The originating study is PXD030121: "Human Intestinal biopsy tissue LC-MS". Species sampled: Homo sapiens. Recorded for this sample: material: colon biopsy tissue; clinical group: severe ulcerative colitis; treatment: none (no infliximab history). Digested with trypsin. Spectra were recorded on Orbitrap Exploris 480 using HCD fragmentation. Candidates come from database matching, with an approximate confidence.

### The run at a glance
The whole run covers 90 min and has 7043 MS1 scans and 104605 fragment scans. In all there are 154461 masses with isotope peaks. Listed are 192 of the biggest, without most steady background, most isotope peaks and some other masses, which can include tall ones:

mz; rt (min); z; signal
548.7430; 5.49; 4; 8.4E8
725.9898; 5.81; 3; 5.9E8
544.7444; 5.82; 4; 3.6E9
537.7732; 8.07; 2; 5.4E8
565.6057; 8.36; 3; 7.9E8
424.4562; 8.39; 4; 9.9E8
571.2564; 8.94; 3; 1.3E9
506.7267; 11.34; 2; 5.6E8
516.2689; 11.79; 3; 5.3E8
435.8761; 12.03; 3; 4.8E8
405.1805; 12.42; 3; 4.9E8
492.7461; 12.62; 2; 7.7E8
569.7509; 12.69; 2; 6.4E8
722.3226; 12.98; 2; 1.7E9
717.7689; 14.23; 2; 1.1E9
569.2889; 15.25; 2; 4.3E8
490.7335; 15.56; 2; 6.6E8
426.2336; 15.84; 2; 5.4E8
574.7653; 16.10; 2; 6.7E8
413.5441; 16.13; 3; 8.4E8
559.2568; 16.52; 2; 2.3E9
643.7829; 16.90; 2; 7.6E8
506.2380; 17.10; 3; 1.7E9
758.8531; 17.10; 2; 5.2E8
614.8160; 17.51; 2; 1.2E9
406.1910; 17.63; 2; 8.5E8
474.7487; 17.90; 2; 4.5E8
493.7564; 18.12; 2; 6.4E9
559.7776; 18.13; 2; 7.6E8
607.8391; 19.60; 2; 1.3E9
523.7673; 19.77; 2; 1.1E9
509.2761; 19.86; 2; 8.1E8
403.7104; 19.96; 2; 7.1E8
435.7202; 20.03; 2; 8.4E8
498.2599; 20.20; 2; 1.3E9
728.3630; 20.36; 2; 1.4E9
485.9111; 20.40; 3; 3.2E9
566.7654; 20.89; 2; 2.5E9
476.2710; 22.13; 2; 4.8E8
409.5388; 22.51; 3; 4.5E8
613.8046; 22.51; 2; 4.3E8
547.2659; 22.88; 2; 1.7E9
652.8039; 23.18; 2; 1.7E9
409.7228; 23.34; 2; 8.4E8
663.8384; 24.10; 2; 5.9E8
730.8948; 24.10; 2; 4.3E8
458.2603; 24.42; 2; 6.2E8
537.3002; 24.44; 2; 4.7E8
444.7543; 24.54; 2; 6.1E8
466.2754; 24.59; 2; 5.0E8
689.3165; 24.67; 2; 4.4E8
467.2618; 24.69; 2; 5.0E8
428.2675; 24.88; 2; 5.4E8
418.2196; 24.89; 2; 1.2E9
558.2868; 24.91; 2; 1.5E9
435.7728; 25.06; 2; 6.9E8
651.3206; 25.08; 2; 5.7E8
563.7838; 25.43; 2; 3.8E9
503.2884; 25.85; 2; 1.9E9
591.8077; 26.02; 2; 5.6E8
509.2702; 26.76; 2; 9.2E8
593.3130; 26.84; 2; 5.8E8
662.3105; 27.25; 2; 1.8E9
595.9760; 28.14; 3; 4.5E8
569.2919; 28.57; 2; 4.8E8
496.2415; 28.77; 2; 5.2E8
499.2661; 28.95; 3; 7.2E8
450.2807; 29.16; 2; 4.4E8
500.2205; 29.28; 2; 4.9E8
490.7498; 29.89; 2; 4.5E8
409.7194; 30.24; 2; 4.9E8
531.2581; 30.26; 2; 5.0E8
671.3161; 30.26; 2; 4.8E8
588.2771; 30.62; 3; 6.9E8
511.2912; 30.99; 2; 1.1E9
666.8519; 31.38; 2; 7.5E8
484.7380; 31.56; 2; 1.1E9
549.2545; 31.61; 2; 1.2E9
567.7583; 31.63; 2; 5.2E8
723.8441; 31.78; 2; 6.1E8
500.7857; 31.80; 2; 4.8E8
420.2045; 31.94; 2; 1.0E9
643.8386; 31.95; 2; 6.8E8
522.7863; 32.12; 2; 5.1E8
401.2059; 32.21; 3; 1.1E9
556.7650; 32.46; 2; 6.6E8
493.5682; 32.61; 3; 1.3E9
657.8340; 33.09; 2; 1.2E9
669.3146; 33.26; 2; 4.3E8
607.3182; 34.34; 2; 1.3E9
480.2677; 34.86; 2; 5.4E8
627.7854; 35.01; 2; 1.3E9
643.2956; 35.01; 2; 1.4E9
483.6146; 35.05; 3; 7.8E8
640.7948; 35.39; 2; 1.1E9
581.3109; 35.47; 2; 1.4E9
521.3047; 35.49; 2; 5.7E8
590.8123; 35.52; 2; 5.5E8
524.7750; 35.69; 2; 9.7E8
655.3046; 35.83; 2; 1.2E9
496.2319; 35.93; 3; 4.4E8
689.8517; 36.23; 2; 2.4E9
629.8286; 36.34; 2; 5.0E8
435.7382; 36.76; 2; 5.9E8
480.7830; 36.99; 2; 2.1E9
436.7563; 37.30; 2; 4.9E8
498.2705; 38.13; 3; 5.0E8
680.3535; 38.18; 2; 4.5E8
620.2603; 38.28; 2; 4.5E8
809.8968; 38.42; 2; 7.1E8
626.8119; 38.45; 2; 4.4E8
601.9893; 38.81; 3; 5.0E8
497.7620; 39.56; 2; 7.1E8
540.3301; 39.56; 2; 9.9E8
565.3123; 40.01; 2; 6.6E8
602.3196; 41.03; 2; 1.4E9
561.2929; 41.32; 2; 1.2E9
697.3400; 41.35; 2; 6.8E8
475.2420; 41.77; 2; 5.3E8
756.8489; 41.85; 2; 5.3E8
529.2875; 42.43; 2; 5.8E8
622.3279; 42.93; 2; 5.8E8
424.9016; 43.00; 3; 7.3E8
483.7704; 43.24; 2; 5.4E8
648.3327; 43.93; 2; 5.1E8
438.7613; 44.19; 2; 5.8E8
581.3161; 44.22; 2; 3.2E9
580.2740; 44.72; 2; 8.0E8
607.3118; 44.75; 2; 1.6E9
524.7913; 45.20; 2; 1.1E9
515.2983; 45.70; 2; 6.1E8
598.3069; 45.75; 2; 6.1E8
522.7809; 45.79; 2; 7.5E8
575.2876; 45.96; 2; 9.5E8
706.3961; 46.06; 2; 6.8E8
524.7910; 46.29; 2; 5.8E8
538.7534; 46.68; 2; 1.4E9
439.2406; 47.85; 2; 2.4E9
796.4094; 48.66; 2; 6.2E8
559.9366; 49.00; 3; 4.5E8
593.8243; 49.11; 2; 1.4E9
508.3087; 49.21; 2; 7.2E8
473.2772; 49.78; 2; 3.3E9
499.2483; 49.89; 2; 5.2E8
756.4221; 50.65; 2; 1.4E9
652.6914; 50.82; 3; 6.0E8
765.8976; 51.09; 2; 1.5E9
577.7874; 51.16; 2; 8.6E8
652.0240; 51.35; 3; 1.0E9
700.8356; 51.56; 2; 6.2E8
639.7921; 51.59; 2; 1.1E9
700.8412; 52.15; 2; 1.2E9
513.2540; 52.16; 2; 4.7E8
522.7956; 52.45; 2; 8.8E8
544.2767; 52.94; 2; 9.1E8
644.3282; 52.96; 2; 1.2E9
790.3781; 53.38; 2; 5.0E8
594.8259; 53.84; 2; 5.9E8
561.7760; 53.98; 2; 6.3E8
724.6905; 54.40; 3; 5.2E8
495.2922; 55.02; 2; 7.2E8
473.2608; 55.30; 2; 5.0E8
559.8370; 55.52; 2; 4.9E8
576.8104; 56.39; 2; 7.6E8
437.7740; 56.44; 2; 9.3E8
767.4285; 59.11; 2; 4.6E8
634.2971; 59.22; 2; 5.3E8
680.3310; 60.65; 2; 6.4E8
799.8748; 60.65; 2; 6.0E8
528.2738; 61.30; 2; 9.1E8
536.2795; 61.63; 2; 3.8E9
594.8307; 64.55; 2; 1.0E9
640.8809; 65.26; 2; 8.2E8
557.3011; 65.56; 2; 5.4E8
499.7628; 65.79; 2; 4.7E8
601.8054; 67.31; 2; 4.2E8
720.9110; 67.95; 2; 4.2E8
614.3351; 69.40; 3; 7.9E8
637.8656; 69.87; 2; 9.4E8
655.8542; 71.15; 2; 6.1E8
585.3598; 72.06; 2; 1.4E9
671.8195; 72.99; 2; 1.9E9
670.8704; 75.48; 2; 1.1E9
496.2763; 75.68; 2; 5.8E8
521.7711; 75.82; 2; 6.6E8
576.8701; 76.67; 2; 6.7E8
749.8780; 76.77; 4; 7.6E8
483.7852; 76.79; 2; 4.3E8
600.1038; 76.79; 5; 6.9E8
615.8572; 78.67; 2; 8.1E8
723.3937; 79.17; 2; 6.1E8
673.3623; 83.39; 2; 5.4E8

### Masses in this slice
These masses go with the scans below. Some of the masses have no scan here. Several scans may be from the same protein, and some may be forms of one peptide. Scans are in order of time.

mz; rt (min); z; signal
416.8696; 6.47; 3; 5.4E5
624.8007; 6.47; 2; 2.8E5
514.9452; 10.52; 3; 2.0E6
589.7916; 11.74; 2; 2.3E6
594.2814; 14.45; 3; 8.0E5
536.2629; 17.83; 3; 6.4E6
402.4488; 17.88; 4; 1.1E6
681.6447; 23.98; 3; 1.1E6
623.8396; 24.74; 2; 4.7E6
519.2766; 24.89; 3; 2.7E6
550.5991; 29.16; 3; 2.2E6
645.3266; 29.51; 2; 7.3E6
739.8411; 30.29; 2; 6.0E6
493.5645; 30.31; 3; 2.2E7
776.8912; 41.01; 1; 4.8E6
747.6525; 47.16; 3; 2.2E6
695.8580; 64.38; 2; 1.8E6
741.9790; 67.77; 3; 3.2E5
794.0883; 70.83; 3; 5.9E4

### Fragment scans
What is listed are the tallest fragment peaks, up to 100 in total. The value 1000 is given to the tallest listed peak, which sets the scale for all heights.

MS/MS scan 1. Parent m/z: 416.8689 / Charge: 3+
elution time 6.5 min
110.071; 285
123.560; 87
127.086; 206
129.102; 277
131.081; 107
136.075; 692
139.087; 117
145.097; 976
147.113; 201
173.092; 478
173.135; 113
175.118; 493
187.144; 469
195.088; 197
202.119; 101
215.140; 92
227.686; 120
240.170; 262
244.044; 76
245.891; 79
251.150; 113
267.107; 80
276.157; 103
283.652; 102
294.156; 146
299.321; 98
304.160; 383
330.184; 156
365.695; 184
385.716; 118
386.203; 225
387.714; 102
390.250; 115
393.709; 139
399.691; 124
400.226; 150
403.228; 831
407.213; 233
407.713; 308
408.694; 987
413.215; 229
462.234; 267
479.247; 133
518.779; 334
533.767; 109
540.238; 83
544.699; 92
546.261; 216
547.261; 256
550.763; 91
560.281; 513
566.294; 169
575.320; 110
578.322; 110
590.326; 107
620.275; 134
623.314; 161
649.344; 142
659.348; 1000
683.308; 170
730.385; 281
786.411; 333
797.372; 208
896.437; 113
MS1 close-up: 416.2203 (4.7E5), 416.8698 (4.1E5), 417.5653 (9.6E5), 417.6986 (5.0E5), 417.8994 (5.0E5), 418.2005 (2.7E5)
Fragment assignments:
175.118,y1 +R
304.160,y2 +E
403.228,y3 +V
202.119,y3++
566.294,y4 +Y
283.652,y4++
623.314,y5 +G
797.372,y7 +SS
896.437,y8 +V
683.308,b8
386.203,y3-NH3
131.081,a2
294.156,internal GHV
110.071,immonium H
136.075,immonium Y
Best match: GTGHVSSGYVER
Estimated confidence: 0.99
Lower-ranked matches: none
Source protein: Serine/threonine-protein phosphatase 4 regulatory subunit 3A (PPP4R3A, Q6IN85)

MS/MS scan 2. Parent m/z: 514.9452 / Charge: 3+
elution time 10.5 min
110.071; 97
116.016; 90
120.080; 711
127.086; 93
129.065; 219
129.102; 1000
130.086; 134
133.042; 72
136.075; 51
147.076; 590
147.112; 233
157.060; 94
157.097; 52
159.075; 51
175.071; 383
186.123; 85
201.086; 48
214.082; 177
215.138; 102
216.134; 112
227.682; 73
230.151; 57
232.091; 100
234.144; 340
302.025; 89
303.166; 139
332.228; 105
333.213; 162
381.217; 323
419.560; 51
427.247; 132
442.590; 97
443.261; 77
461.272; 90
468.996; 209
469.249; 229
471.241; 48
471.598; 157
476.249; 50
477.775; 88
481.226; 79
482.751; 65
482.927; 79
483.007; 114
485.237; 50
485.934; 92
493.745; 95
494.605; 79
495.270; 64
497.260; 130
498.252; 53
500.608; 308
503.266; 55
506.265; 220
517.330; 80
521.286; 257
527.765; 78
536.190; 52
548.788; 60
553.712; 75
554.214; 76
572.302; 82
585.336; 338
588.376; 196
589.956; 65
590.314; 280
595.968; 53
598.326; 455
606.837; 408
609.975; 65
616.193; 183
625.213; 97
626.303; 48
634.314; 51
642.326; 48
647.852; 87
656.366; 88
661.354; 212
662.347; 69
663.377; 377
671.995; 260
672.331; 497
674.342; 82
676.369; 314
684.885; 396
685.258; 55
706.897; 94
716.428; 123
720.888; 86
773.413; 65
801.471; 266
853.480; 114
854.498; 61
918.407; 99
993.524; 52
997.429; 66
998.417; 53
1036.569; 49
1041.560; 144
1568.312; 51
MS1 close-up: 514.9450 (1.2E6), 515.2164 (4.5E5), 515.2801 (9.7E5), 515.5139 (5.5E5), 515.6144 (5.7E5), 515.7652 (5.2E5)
Fragment assignments:
147.112,y1 +K
234.144,y2 +S
333.213,y3 +V
517.330,y5 +AI
588.376,y6 +A
716.428,y7 +Q
853.480,y8 +H
427.247,y8++
477.775,y9++ +T
1041.560,y10 +S
521.286,y10++
606.837,y11++ +K(carb)
656.366,y12++ +V
684.885,y13++ +G
485.934,y14+++ +S
175.071,b2 +SS
232.091,b3 +G
129.102,y1-H2O
130.086,y1-NH3
216.134,y2-H2O
215.138,y4-NH3++
598.326,y11-NH3++
647.852,y12-NH3++
676.369,y13-NH3++
157.060,b2-H2O
214.082,b3-H2O
485.237,b5-NH3
672.331,b7-H2O
147.076,a2
110.071,immonium H
Best match: SSGVK(carb)STHQAAIVSK
Estimated confidence: 0.90
Lower-ranked matches: none
Source protein: Caldesmon (CALD1, Q05682)

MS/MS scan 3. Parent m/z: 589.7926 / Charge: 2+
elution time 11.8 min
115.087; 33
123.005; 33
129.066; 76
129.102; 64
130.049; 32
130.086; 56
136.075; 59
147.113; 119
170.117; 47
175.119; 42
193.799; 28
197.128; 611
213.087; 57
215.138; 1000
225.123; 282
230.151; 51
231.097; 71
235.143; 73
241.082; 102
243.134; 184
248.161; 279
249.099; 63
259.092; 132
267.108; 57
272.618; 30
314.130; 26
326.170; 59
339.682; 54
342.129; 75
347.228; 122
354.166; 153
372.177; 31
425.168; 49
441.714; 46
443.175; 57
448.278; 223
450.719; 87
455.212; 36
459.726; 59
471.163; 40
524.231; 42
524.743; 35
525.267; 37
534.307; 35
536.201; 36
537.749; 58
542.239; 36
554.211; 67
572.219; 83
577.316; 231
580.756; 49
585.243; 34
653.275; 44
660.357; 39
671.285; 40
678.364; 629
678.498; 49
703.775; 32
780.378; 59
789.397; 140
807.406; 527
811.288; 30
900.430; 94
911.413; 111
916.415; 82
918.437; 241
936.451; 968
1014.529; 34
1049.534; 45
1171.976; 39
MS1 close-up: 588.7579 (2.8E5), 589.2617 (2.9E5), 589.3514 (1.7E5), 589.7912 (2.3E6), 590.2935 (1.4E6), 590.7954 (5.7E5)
Fragment assignments:
147.113,y1 +K
248.161,y2 +T
347.228,y3 +V
448.278,y4 +T
577.316,y5 +E
678.364,y6 +T
339.682,y6++
807.406,y7 +E
936.451,y8 +E
1049.534,y9 +I
525.267,y9++
243.134,b2 +EI
372.177,b3 +E
129.102,y1-H2O
130.086,y1-NH3
230.151,y2-H2O
660.357,y6-H2O
789.397,y7-H2O
918.437,y8-H2O
459.726,y8-H2O++
225.123,b2-H2O
354.166,b3-H2O
215.138,a2
213.087,internal ET-H2O
231.097,internal ET
241.082,internal EE-H2O
259.092,internal EE
Best match: EIEETETVTK
Estimated confidence: 0.99
Lower-ranked matches: none
Source protein: Caldesmon (CALD1, Q05682)

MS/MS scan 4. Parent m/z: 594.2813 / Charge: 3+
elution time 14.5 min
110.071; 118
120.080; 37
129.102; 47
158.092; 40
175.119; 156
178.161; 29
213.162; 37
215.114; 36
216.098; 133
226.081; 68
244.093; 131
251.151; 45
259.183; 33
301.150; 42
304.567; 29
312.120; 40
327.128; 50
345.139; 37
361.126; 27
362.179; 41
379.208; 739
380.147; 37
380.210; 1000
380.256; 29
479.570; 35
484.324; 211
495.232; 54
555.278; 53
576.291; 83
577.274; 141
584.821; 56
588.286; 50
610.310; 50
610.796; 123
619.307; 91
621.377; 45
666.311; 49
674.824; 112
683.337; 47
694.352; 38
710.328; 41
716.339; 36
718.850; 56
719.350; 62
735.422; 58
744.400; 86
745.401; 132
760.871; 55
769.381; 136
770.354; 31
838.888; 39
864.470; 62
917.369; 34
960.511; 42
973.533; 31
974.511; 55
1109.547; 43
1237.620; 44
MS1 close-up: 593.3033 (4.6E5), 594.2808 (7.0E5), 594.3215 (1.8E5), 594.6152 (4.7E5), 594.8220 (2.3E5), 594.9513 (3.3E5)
Fragment assignments:
175.119,y1 +R
484.324,y4 +PVI
621.377,y5 +H
735.422,y6 +N
864.470,y7 +E
1109.547,y9 +NM
555.278,y9++
1237.620,y10 +Q
619.307,y10++
683.337,y11++ +Q
718.850,y12++ +A
479.570,y12+++
769.381,y13++ +T
244.093,b2 +NE
345.139,b3 +T
917.369,b8
158.092,y1-NH3
610.310,y10-H2O++
610.796,y10-NH3++
674.824,y11-NH3++
760.871,y13-NH3++
226.081,b2-H2O
327.128,b3-H2O
216.098,a2
588.286,p-H2O+++
301.150,internal TAQ
110.071,immonium H
719.350,y12++ isotope
Best match: NETAQQNMENHPVIR
Estimated confidence: 0.99
Lower-ranked matches: none
Source protein: Cleavage stimulation factor subunit 1 (CSTF1, Q05048)

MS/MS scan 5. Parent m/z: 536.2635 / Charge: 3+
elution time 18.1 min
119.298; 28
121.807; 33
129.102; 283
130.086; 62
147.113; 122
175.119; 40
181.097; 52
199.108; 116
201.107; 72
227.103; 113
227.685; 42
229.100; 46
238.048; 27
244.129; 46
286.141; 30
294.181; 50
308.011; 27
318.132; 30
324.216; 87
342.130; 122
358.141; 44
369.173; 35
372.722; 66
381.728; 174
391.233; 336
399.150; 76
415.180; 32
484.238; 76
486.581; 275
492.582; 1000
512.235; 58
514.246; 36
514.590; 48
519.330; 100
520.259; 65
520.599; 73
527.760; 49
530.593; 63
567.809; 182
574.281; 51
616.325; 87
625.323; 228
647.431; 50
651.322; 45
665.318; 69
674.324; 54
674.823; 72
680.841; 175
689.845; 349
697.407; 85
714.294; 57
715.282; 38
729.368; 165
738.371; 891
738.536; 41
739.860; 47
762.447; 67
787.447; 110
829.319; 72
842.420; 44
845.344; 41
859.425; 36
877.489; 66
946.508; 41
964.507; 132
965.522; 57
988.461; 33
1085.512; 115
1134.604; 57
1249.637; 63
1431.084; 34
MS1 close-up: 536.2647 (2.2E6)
Fragment assignments:
147.113,y1 +K
294.181,y2 +F
391.233,y3 +P
519.330,y4 +K
647.431,y5 +K
324.216,y5++
762.447,y6 +D
381.728,y6++
964.507,y8 +SD
1134.604,y10 +GL
567.809,y10++
1249.637,y11 +D
625.323,y11++
689.845,y12++ +E
738.371,y13++ +P
492.582,y13+++
229.100,b2 +MP
358.141,b3 +E
845.344,b8
129.102,y1-H2O
130.086,y1-NH3
372.722,y6-H2O++
946.508,y8-H2O
616.325,y11-H2O++
680.841,y12-H2O++
729.368,y13-H2O++
201.107,a2
530.593,p-NH3+++
199.108,internal PE-CO
227.103,internal PE
244.129,internal DK
286.141,internal DGL
342.130,internal PED
399.150,internal PEDG
415.180,internal EDGL
512.235,internal PEDGL
Best match: MPEDGLSDDKKPFK
Estimated confidence: 0.99
Lower-ranked matches: none
Source protein: Caldesmon (CALD1, Q05682)

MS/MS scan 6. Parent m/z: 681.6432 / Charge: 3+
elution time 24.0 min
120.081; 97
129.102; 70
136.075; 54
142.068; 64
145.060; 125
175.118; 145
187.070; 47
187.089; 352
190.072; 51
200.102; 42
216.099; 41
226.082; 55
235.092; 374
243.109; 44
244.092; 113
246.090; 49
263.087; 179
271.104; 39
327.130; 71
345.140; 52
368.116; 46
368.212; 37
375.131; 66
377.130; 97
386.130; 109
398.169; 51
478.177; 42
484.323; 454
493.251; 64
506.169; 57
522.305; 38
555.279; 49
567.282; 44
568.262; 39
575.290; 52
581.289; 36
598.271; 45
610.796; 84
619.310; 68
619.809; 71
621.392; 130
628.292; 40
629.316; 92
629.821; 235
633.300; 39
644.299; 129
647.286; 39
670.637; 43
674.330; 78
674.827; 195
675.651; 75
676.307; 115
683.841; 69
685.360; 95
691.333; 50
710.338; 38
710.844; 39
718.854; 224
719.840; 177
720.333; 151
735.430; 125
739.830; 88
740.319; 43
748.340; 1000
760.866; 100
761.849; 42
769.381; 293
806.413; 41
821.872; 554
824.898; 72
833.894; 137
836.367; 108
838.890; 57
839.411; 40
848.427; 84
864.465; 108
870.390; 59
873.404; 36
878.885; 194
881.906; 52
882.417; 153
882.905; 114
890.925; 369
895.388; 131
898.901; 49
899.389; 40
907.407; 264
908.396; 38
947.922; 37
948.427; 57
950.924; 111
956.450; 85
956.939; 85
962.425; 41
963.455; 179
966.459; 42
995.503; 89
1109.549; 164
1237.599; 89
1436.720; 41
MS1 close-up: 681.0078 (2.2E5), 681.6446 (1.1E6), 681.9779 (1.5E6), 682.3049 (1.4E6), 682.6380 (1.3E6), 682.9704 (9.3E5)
Compared with scan 4, this peptide measures about 262.09 Da heavier. The peaks in common include scan 4's y6, y7, y9, y9++, y10, y10++, y12++ and y13++. Moved by the same mass: scan 4's b2 to 506.169 (b4 here).
Fragment assignments:
175.118,y1 +R
484.323,y4 +PVI
621.392,y5 +H
735.430,y6 +N
368.212,y6++
864.465,y7 +E
995.503,y8 +M
1109.549,y9 +N
555.279,y9++
1237.599,y10 +Q
619.310,y10++
1436.720,y12 +AQ
718.854,y12++
769.381,y13++ +T
833.894,y14++ +E
890.925,y15++ +N
956.450,y16++ +M
263.087,b2 +MM
377.130,b3 +N
506.169,b4 +E
610.796,y10-NH3++
674.330,y11-H2O++
674.827,y11-NH3++
710.338,y12-NH3++
760.866,y13-NH3++
824.898,y14-H2O++
881.906,y15-H2O++
882.417,y15-NH3++
947.922,y16-NH3++
235.092,a2
478.177,a4
675.651,p-H2O+++
327.130,internal NET-H2O
345.140,internal NET
375.131,internal MNE
619.809,y10++ isotope
710.844,y12-NH3++ isotope
948.427,y16-NH3++ isotope
Best match: MMNETAQQNMENHPVIR
Estimated confidence: 0.99
Lower-ranked matches: none
Source protein: Cleavage stimulation factor subunit 1 (CSTF1, Q05048)

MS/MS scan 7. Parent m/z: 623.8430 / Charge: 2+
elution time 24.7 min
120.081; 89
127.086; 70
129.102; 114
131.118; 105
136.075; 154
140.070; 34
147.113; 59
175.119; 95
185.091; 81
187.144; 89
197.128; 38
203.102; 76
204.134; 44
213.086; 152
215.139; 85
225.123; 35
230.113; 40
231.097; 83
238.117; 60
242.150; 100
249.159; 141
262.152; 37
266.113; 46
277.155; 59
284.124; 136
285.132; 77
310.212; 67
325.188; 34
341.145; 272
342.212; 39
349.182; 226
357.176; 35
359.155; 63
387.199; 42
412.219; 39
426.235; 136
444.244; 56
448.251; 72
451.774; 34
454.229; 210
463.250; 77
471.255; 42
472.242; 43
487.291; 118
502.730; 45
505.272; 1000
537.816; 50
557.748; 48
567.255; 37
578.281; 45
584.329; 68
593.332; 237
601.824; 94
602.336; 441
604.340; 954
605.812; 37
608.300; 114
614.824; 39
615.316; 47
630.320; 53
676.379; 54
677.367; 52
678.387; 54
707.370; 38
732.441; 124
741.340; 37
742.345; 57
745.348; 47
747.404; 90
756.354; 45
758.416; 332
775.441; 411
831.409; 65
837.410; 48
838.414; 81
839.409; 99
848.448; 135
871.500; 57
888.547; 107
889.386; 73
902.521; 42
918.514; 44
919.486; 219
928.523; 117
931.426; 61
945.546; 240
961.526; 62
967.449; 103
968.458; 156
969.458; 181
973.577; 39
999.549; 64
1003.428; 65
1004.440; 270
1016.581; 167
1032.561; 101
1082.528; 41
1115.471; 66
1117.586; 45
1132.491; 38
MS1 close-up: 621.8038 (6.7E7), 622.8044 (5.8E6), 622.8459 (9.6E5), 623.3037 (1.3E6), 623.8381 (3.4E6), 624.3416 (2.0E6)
Fragment assignments:
175.119,y1 +R
262.152,y2 +S
349.182,y3 +S
448.251,y4 +V
505.272,y5 +G
604.340,y6 +V
775.441,y7 +K(carb)
945.546,y9 +GL
1016.581,y10 +A
231.097,b2 +ET
359.155,b4 +AG
472.242,b5 +L
758.416,y7-NH3
871.500,y8-NH3
928.523,y9-NH3
999.549,y10-NH3
213.086,b2-H2O
284.124,b3-H2O
341.145,b4-H2O
454.229,b5-H2O
203.102,a2
444.244,a5
230.113,internal TAG
242.150,internal AGL
342.212,internal GLK(carb)
Best match: ETAGLK(carb)VGVSSR
Estimated confidence: 0.90
Lower-ranked matches: none
Source protein: Caldesmon (CALD1, Q05682)

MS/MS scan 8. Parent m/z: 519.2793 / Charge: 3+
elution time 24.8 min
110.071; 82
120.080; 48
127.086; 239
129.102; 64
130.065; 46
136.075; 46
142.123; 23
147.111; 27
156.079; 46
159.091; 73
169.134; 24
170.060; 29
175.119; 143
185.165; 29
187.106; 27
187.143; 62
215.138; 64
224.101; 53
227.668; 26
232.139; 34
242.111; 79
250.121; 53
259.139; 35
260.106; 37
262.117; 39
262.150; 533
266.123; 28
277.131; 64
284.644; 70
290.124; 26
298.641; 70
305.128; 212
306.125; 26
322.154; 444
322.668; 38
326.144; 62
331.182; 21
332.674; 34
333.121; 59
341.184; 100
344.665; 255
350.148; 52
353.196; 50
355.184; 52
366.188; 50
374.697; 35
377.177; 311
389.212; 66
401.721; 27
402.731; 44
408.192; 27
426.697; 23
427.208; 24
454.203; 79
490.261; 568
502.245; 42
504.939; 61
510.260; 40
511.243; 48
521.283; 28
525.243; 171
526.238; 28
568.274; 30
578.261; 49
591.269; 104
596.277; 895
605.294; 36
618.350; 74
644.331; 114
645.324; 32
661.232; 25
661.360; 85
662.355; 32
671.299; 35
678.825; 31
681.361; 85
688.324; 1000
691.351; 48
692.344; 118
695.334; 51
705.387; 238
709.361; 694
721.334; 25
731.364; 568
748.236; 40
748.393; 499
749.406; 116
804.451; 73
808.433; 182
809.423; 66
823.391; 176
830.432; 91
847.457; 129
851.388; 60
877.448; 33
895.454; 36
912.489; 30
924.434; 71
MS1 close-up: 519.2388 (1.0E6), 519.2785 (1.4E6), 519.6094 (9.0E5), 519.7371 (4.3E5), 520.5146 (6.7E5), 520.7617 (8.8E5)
Fragment assignments:
175.119,y1 +R
262.150,y2 +S
377.177,y3 +D
490.261,y4 +I
661.360,y5 +K(carb)
331.182,y5++
748.393,y6 +S
374.697,y6++
847.457,y7 +V
326.144,b3 +STH
454.203,b4 +Q
525.243,b5 +A
596.277,b6 +A
298.641,b6++
709.361,b7 +I
355.184,b7++
808.433,b8 +V
895.454,b9 +S
691.351,b13++
644.331,y5-NH3
322.668,y5-NH3++
731.364,y6-NH3
366.188,y6-NH3++
830.432,y7-NH3
578.261,b6-H2O
877.448,b9-H2O
681.361,a7
187.106,internal VS
259.139,internal SK(carb)
266.123,internal HQ
110.071,immonium H
Best match: STHQAAIVSK(carb)IDSR
Estimated confidence: 0.90
Lower-ranked matches: none
Source protein: Caldesmon (CALD1, Q05682)

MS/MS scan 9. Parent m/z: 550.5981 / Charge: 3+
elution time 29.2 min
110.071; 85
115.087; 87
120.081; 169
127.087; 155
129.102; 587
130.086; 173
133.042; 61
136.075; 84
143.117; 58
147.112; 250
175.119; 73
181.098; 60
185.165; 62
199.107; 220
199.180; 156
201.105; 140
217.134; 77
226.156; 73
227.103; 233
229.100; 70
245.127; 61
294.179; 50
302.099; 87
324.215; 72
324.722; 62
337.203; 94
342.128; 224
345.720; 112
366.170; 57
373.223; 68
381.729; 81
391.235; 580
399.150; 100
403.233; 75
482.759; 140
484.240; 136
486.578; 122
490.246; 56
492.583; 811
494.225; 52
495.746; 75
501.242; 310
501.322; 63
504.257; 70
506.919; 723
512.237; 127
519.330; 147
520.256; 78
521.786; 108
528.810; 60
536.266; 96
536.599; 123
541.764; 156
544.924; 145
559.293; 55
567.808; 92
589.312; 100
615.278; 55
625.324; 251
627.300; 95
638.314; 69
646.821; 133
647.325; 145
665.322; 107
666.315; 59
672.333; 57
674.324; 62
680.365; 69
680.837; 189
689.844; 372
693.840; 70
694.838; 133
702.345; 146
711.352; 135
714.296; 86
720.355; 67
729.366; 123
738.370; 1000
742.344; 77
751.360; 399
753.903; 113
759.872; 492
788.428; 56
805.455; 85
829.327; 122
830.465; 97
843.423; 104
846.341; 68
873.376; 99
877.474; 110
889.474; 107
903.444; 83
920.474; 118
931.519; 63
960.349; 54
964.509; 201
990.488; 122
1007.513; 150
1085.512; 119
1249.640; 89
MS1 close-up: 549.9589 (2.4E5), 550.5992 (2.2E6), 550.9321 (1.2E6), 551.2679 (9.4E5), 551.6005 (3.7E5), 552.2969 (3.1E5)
Against scan 5, this peptide measures about 43.00 Da heavier. The peaks in common include scan 5's b2, y1, y2, y3 and y4. Moved by the same mass, divided by the ion's charge: that scan's y5++ to 345.720, y6 to 805.455, y6++ to 403.233, y8 to 1007.513, y10++ to 589.312.
Fragment assignments:
147.112,y1 +K
294.179,y2 +F
391.235,y3 +P
519.330,y4 +K
345.720,y5++ +K(carb)
805.455,y6 +D
403.233,y6++
920.474,y7 +D
1007.513,y8 +S
504.257,y8++
589.312,y10++ +GL
646.821,y11++ +D
711.352,y12++ +E
759.872,y13++ +P
506.919,y13+++
229.100,b2 +MP
960.349,b9
129.102,y1-H2O
130.086,y1-NH3
373.223,y3-H2O
337.203,y5-NH3++
788.428,y6-NH3
903.444,y7-NH3
990.488,y8-NH3
495.746,y8-NH3++
638.314,y11-NH3++
702.345,y12-H2O++
751.360,y13-NH3++
201.105,a2
544.924,p-NH3+++
302.099,internal EDG
342.128,internal PED
399.150,internal PEDG
512.237,internal PEDGL
120.081,immonium F
647.325,y11++ isotope
Best match: MPEDGLSDDK(carb)KPFK
Estimated confidence: 0.85
Lower-ranked matches: none
Source protein: Caldesmon (CALD1, Q05682)

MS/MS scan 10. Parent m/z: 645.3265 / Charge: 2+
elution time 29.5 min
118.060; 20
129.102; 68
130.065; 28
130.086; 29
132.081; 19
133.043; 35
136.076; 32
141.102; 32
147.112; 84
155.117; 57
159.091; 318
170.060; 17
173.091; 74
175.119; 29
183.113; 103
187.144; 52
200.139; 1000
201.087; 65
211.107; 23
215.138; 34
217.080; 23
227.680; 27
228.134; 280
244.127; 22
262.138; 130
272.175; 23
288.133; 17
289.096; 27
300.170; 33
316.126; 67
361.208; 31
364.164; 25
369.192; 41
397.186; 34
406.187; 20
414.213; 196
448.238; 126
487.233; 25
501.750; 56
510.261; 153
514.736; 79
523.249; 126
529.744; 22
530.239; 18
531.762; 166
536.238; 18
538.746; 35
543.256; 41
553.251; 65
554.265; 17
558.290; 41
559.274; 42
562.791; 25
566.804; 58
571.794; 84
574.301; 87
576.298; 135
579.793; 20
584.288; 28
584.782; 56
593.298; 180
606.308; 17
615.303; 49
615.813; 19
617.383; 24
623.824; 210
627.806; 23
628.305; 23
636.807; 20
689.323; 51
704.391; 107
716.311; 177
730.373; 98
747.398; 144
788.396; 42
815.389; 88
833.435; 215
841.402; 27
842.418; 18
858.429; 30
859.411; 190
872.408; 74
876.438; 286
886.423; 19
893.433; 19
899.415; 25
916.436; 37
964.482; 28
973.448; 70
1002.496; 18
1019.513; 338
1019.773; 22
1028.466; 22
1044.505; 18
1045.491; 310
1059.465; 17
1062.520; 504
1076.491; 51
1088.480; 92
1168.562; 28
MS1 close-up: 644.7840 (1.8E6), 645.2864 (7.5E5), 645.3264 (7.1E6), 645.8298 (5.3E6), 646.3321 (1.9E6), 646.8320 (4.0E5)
Fragment assignments:
147.112,y1 +K
262.138,y2 +D
361.208,y3 +V
448.238,y4 +S
576.298,y5 +Q
747.398,y6 +K(carb)
876.438,y7 +E
1062.520,y8 +W
531.762,y8++
228.134,b2 +NL
414.213,b3 +W
543.256,b4 +E
842.418,b6 +K(carb)Q
129.102,y1-H2O
130.086,y1-NH3
244.127,y2-H2O
558.290,y5-H2O
559.274,y5-NH3
730.373,y6-NH3
858.429,y7-H2O
859.411,y7-NH3
1044.505,y8-H2O
1045.491,y8-NH3
523.249,y8-NH3++
579.793,y9-NH3++
211.107,b2-NH3
397.186,b3-NH3
200.139,a2
636.807,p-NH3++
272.175,internal LW-CO
288.133,internal WE-CO
300.170,internal LW
316.126,internal WE
159.091,immonium W
Best match: NLWEK(carb)QSVDK
Estimated confidence: 0.90
Lower-ranked matches: none
Source protein: Caldesmon (CALD1, Q05682)

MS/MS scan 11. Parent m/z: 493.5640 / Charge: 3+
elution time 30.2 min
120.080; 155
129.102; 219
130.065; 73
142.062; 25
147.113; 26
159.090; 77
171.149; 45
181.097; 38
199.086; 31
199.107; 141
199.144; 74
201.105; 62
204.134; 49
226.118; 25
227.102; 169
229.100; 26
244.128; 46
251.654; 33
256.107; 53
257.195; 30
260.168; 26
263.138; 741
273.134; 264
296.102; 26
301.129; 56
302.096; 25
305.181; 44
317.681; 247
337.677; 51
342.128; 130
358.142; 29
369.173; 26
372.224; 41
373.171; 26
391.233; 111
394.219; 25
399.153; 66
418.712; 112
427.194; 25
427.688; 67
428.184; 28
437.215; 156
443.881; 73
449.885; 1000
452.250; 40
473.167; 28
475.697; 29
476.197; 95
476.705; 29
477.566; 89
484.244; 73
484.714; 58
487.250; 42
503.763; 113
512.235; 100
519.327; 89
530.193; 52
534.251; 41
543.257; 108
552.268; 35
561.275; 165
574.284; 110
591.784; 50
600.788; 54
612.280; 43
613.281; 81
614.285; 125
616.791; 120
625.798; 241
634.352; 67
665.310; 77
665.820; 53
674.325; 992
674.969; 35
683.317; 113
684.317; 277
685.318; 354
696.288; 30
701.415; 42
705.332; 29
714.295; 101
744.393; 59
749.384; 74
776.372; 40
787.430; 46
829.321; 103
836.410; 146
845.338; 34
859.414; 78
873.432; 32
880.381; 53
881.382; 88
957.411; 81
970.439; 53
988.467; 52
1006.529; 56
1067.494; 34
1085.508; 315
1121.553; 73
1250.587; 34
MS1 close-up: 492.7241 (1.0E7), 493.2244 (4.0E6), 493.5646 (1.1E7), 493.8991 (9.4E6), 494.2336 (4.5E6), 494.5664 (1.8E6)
Compared with scan 5, this peptide measures about 128.10 Da lighter. Recurring here: scan 5's b2, b3 and b8. Shifted by that mass, divided by the ion's charge: that scan's y3 to 263.138 (y2 here), y4 to 391.233 (y3 here), y5 to 519.327 (y4 here), y5++ to 260.168 (y4++ here), y6 to 634.352 (y5 here).
Fragment assignments:
263.138,y2 +PF
391.233,y3 +K
519.327,y4 +K
260.168,y4++
634.352,y5 +D
317.681,y5++
749.384,y6 +D
836.410,y7 +S
418.712,y7++
1006.529,y9 +GL
503.763,y9++
1121.553,y10 +D
561.275,y10++
1250.587,y11 +E
625.798,y11++
674.325,y12++ +P
449.885,y12+++
229.100,b2 +MP
358.142,b3 +E
473.167,b4 +D
530.193,b5 +G
845.338,b8 +LSD
251.654,y4-NH3++
552.268,y10-H2O++
616.791,y11-H2O++
665.310,y12-H2O++
201.105,a2
302.096,internal EDG
342.128,internal PED
372.224,internal DKK
373.171,internal DGLS
399.153,internal PEDG
487.250,internal DDKK
512.235,internal PEDGL
120.080,immonium F
Best match: MPEDGLSDDKKPF
Estimated confidence: 0.99
Lower-ranked matches: none
Source protein: Caldesmon (CALD1, Q05682)

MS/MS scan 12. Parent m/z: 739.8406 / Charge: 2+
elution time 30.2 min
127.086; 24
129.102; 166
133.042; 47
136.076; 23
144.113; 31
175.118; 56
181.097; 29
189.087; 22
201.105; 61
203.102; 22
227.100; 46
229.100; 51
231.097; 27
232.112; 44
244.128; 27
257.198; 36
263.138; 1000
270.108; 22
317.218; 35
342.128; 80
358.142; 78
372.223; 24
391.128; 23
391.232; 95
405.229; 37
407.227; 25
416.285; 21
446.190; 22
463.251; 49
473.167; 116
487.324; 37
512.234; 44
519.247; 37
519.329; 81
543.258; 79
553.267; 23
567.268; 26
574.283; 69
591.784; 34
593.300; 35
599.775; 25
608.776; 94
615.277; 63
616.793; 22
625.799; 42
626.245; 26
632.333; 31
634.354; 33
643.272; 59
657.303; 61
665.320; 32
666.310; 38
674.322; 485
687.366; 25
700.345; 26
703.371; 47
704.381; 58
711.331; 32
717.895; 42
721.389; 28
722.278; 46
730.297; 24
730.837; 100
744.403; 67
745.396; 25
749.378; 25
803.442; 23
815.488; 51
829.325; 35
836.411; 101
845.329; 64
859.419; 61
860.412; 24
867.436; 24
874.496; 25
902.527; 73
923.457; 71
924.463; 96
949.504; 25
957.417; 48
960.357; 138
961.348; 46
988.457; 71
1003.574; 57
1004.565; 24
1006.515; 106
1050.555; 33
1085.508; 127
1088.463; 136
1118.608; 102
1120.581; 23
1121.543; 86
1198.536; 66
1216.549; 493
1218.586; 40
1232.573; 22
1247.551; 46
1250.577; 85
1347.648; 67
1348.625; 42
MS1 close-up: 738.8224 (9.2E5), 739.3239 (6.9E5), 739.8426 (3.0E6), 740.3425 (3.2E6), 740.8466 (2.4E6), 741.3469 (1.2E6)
Same neutral mass as scan 11, at another charge and at about the same time. The peaks in common include that scan's y5, y6, y7, y9, y10, y11, y11++ and y12++.
Fragment assignments:
263.138,y2 +PF
391.232,y3 +K
519.329,y4 +K
634.354,y5 +D
749.378,y6 +D
836.411,y7 +S
949.504,y8 +L
1006.515,y9 +G
1121.543,y10 +D
1250.577,y11 +E
625.799,y11++
1347.648,y12 +P
674.322,y12++
229.100,b2 +MP
358.142,b3 +E
473.167,b4 +D
643.272,b6 +GL
730.297,b7 +S
845.329,b8 +D
960.357,b9 +D
1088.463,b10 +K
1216.549,b11 +K
608.776,b11++
657.303,b12++ +P
1232.573,y11-H2O
616.793,y11-H2O++
665.320,y12-H2O++
1198.536,b11-H2O
599.775,b11-H2O++
201.105,a2
615.277,a6
730.837,p-H2O++
227.100,internal PE
244.128,internal DK
257.198,internal KK
342.128,internal PED
372.223,internal DKK
446.190,internal SDDK
512.234,internal PEDGL
Best match: MPEDGLSDDKKPF
Estimated confidence: 0.99
Lower-ranked matches: none
Source protein: Caldesmon (CALD1, Q05682)

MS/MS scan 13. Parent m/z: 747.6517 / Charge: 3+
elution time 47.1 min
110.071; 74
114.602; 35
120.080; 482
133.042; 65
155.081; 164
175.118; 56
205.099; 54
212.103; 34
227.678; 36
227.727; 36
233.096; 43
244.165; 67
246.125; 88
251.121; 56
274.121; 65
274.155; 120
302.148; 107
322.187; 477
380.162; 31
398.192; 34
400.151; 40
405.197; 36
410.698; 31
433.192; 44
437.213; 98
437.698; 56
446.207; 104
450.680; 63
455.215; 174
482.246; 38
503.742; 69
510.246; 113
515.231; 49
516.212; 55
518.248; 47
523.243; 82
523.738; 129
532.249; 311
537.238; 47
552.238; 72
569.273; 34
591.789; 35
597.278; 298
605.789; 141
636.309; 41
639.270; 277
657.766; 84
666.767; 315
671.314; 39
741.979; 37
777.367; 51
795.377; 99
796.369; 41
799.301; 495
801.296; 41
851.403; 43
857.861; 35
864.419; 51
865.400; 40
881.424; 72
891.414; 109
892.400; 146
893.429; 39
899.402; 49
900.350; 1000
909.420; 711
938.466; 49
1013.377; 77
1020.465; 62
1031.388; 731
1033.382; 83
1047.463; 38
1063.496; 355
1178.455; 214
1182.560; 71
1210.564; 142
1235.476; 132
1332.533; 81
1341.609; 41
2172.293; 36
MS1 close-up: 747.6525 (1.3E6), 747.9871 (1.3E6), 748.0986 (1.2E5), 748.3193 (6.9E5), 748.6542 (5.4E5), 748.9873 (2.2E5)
Fragment assignments:
175.118,y1 +R
322.187,y2 +F
437.213,y3 +D
552.238,y4 +D
639.270,y5 +S
799.301,y6 +C(cam)
400.151,y6++
900.350,y7 +T
450.680,y7++
1031.388,y8 +M
1178.455,y9 +F
1235.476,y10 +G
1332.533,y11 +P
666.767,y11++
274.121,b2 +C(cam)I
510.246,b4 +VH
597.278,b5 +S
795.377,b7 +PT
398.192,b7++
909.420,b8 +N
455.215,b8++
503.742,b9++ +P
1063.496,b10 +G
532.249,b10++
1210.564,b11 +F
605.789,b11++
1341.609,b12 +M
671.314,b12++
1013.377,y8-H2O
657.766,y11-H2O++
777.367,b7-H2O
891.414,b8-H2O
892.400,b8-NH3
446.207,b8-H2O++
523.243,b10-H2O++
523.738,b10-NH3++
133.042,a1
246.125,a2
881.424,a8
1182.560,a11
741.979,p-NH3+++
155.081,internal PG
205.099,internal MT-CO
212.103,internal NP
233.096,internal MT
302.148,internal PGF
380.162,internal FMT
433.192,internal PGFM
110.071,immonium H
120.080,immonium F
Best match: C(cam)IVHSPTNPGFMTC(cam)SDDFR
Estimated confidence: 0.99
Lower-ranked matches: none
Source protein: Cleavage stimulation factor subunit 1 (CSTF1, Q05048)

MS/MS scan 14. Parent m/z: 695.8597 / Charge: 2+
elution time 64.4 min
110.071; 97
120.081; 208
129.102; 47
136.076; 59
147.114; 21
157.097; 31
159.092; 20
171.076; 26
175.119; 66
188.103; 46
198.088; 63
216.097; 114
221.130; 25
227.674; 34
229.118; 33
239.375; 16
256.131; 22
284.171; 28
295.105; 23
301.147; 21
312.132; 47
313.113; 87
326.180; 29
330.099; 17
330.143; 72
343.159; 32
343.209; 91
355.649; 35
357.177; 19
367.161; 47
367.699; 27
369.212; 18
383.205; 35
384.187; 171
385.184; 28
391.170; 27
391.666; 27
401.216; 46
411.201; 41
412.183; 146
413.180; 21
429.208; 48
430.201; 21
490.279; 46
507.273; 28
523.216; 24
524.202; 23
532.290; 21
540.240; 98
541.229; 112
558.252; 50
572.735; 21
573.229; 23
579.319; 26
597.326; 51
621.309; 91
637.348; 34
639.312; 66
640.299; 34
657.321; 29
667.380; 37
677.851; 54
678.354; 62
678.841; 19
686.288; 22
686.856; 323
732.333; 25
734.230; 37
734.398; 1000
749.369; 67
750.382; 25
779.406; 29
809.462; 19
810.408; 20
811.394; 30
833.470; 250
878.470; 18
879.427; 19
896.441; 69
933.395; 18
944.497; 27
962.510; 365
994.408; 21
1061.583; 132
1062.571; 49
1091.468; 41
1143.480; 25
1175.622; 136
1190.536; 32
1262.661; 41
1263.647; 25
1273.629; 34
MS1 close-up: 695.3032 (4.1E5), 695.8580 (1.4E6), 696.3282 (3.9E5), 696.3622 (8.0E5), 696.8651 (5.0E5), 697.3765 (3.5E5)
Fragment assignments:
175.119,y1 +R
343.209,y3 +PA
490.279,y4 +F
637.348,y5 +F
734.398,y6 +P
367.699,y6++
833.470,y7 +V
962.510,y8 +E
1061.583,y9 +V
1175.622,y10 +N
1262.661,y11 +S
216.097,b2 +QS
330.143,b3 +N
429.208,b4 +V
558.252,b5 +E
657.321,b6 +V
326.180,y3-NH3
944.497,y8-H2O
579.319,y10-H2O++
198.088,b2-H2O
312.132,b3-H2O
313.113,b3-NH3
411.201,b4-H2O
412.183,b4-NH3
540.240,b5-H2O
541.229,b5-NH3
639.312,b6-H2O
640.299,b6-NH3
188.103,a2
401.216,a4
686.856,p-H2O++
229.118,internal VE
343.159,internal NVE
120.081,immonium F
Best match: QSNVEVPFFPAR
Estimated confidence: 0.99
Lower-ranked matches: none
Source protein: Iron-responsive element-binding protein 2 (IREB2, P48200)
Likely also present: DKNEQAFEEVFQNANFR/3 at m/z 695.99, with y5 621.309, y6 749.369, y7 896.441, b9 1091.468, b10 1190.536

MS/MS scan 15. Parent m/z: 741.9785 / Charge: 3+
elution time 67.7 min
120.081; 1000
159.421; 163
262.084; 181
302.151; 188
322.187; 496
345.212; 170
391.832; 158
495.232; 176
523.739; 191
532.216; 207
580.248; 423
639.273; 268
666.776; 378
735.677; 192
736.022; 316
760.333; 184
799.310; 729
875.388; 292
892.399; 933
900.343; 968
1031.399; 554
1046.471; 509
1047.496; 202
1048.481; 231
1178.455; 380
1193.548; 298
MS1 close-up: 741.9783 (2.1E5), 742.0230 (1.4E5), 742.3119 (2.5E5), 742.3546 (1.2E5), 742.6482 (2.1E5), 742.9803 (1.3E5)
Compared with scan 13, this peptide measures about 17.02 Da lighter. The peaks in common include scan 13's y2, y5, y6, y7, y8, y9 and y11++. Shifted by that mass, divided by the ion's charge: that scan's b5 to 580.248, b8 to 892.399, b9++ to 495.232, b10 to 1046.471, b10++ to 523.739.
Fragment assignments:
322.187,y2 +FR
639.273,y5 +SDD
799.310,y6 +C(cam)
900.343,y7 +T
1031.399,y8 +M
1178.455,y9 +F
666.776,y11++ +PG
580.248,b5
892.399,b8 +PTN
495.232,b9++ +P
1046.471,b10 +G
523.739,b10++
1193.548,b11 +F
760.333,b7-H2O
875.388,b8-NH3
262.084,internal TC(cam)
302.151,internal PGF
120.081,immonium F
Best match: C(pyrocam)IVHSPTNPGFMTC(cam)SDDFR
Estimated confidence: 0.70
Lower-ranked matches: none
Source protein: Cleavage stimulation factor subunit 1 (CSTF1, Q05048), if the peptide is right

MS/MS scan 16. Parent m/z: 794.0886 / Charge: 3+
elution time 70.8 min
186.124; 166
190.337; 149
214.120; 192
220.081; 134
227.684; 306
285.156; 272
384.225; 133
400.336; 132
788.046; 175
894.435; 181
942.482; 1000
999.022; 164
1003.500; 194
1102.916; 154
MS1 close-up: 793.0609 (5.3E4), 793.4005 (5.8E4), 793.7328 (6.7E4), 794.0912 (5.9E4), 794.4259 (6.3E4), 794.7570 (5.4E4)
Fragment assignments:
942.482,y17++
999.022,y18++ +I
214.120,b2 +NV
285.156,b3 +A
384.225,b4 +V
1003.500,b19++
186.124,a2
Best match: NVAVIPPGTGMAHQINLEYLSR
Estimated confidence: 0.60
Lower-ranked matches: none
Source protein: Iron-responsive element-binding protein 2 (IREB2, P48200), if the peptide is right

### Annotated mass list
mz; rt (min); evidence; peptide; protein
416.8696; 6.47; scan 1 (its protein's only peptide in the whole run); GTGHVSSGYVER; PPP4R3A (rests on one peptide)
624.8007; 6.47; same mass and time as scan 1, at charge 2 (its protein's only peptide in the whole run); GTGHVSSGYVER; PPP4R3A (rests on one peptide)
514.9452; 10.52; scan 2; SSGVK(carb)STHQAAIVSK; CALD1
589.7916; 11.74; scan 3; EIEETETVTK; CALD1
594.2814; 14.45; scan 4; NETAQQNMENHPVIR; CSTF1
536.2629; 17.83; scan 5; MPEDGLSDDKKPFK; CALD1
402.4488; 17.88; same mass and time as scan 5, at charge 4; MPEDGLSDDKKPFK; CALD1
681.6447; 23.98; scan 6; MMNETAQQNMENHPVIR; CSTF1
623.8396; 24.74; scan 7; ETAGLK(carb)VGVSSR; CALD1
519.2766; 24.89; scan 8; STHQAAIVSK(carb)IDSR; CALD1
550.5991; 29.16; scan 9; MPEDGLSDDK(carb)KPFK; CALD1
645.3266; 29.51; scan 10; NLWEK(carb)QSVDK; CALD1
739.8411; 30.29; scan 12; MPEDGLSDDKKPF; CALD1
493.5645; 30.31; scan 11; MPEDGLSDDKKPF; CALD1
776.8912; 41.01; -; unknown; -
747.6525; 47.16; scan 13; C(cam)IVHSPTNPGFMTC(cam)SDDFR; CSTF1
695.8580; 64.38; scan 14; QSNVEVPFFPAR; IREB2
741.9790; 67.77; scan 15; C(pyrocam)IVHSPTNPGFMTC(cam)SDDFR (uncertain); CSTF1, if the peptide is right
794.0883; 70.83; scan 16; NVAVIPPGTGMAHQINLEYLSR (uncertain); IREB2, if the peptide is right

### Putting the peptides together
- Scans 2, 3, 5, 7, 8, 9, 10, 11 and 12: 7 peptides of Caldesmon (CALD1, Q05682). These scans cover residues 161-170, 622-635, 660-678, 734-745 and 777-786 of its 793 residues.
- Scans 4, 6 and 13: 3 peptides of Cleavage stimulation factor subunit 1 (CSTF1, Q05048). These scans cover residues 151-167 and 402-420 of its 431 residues. Scan 15 may belong here too.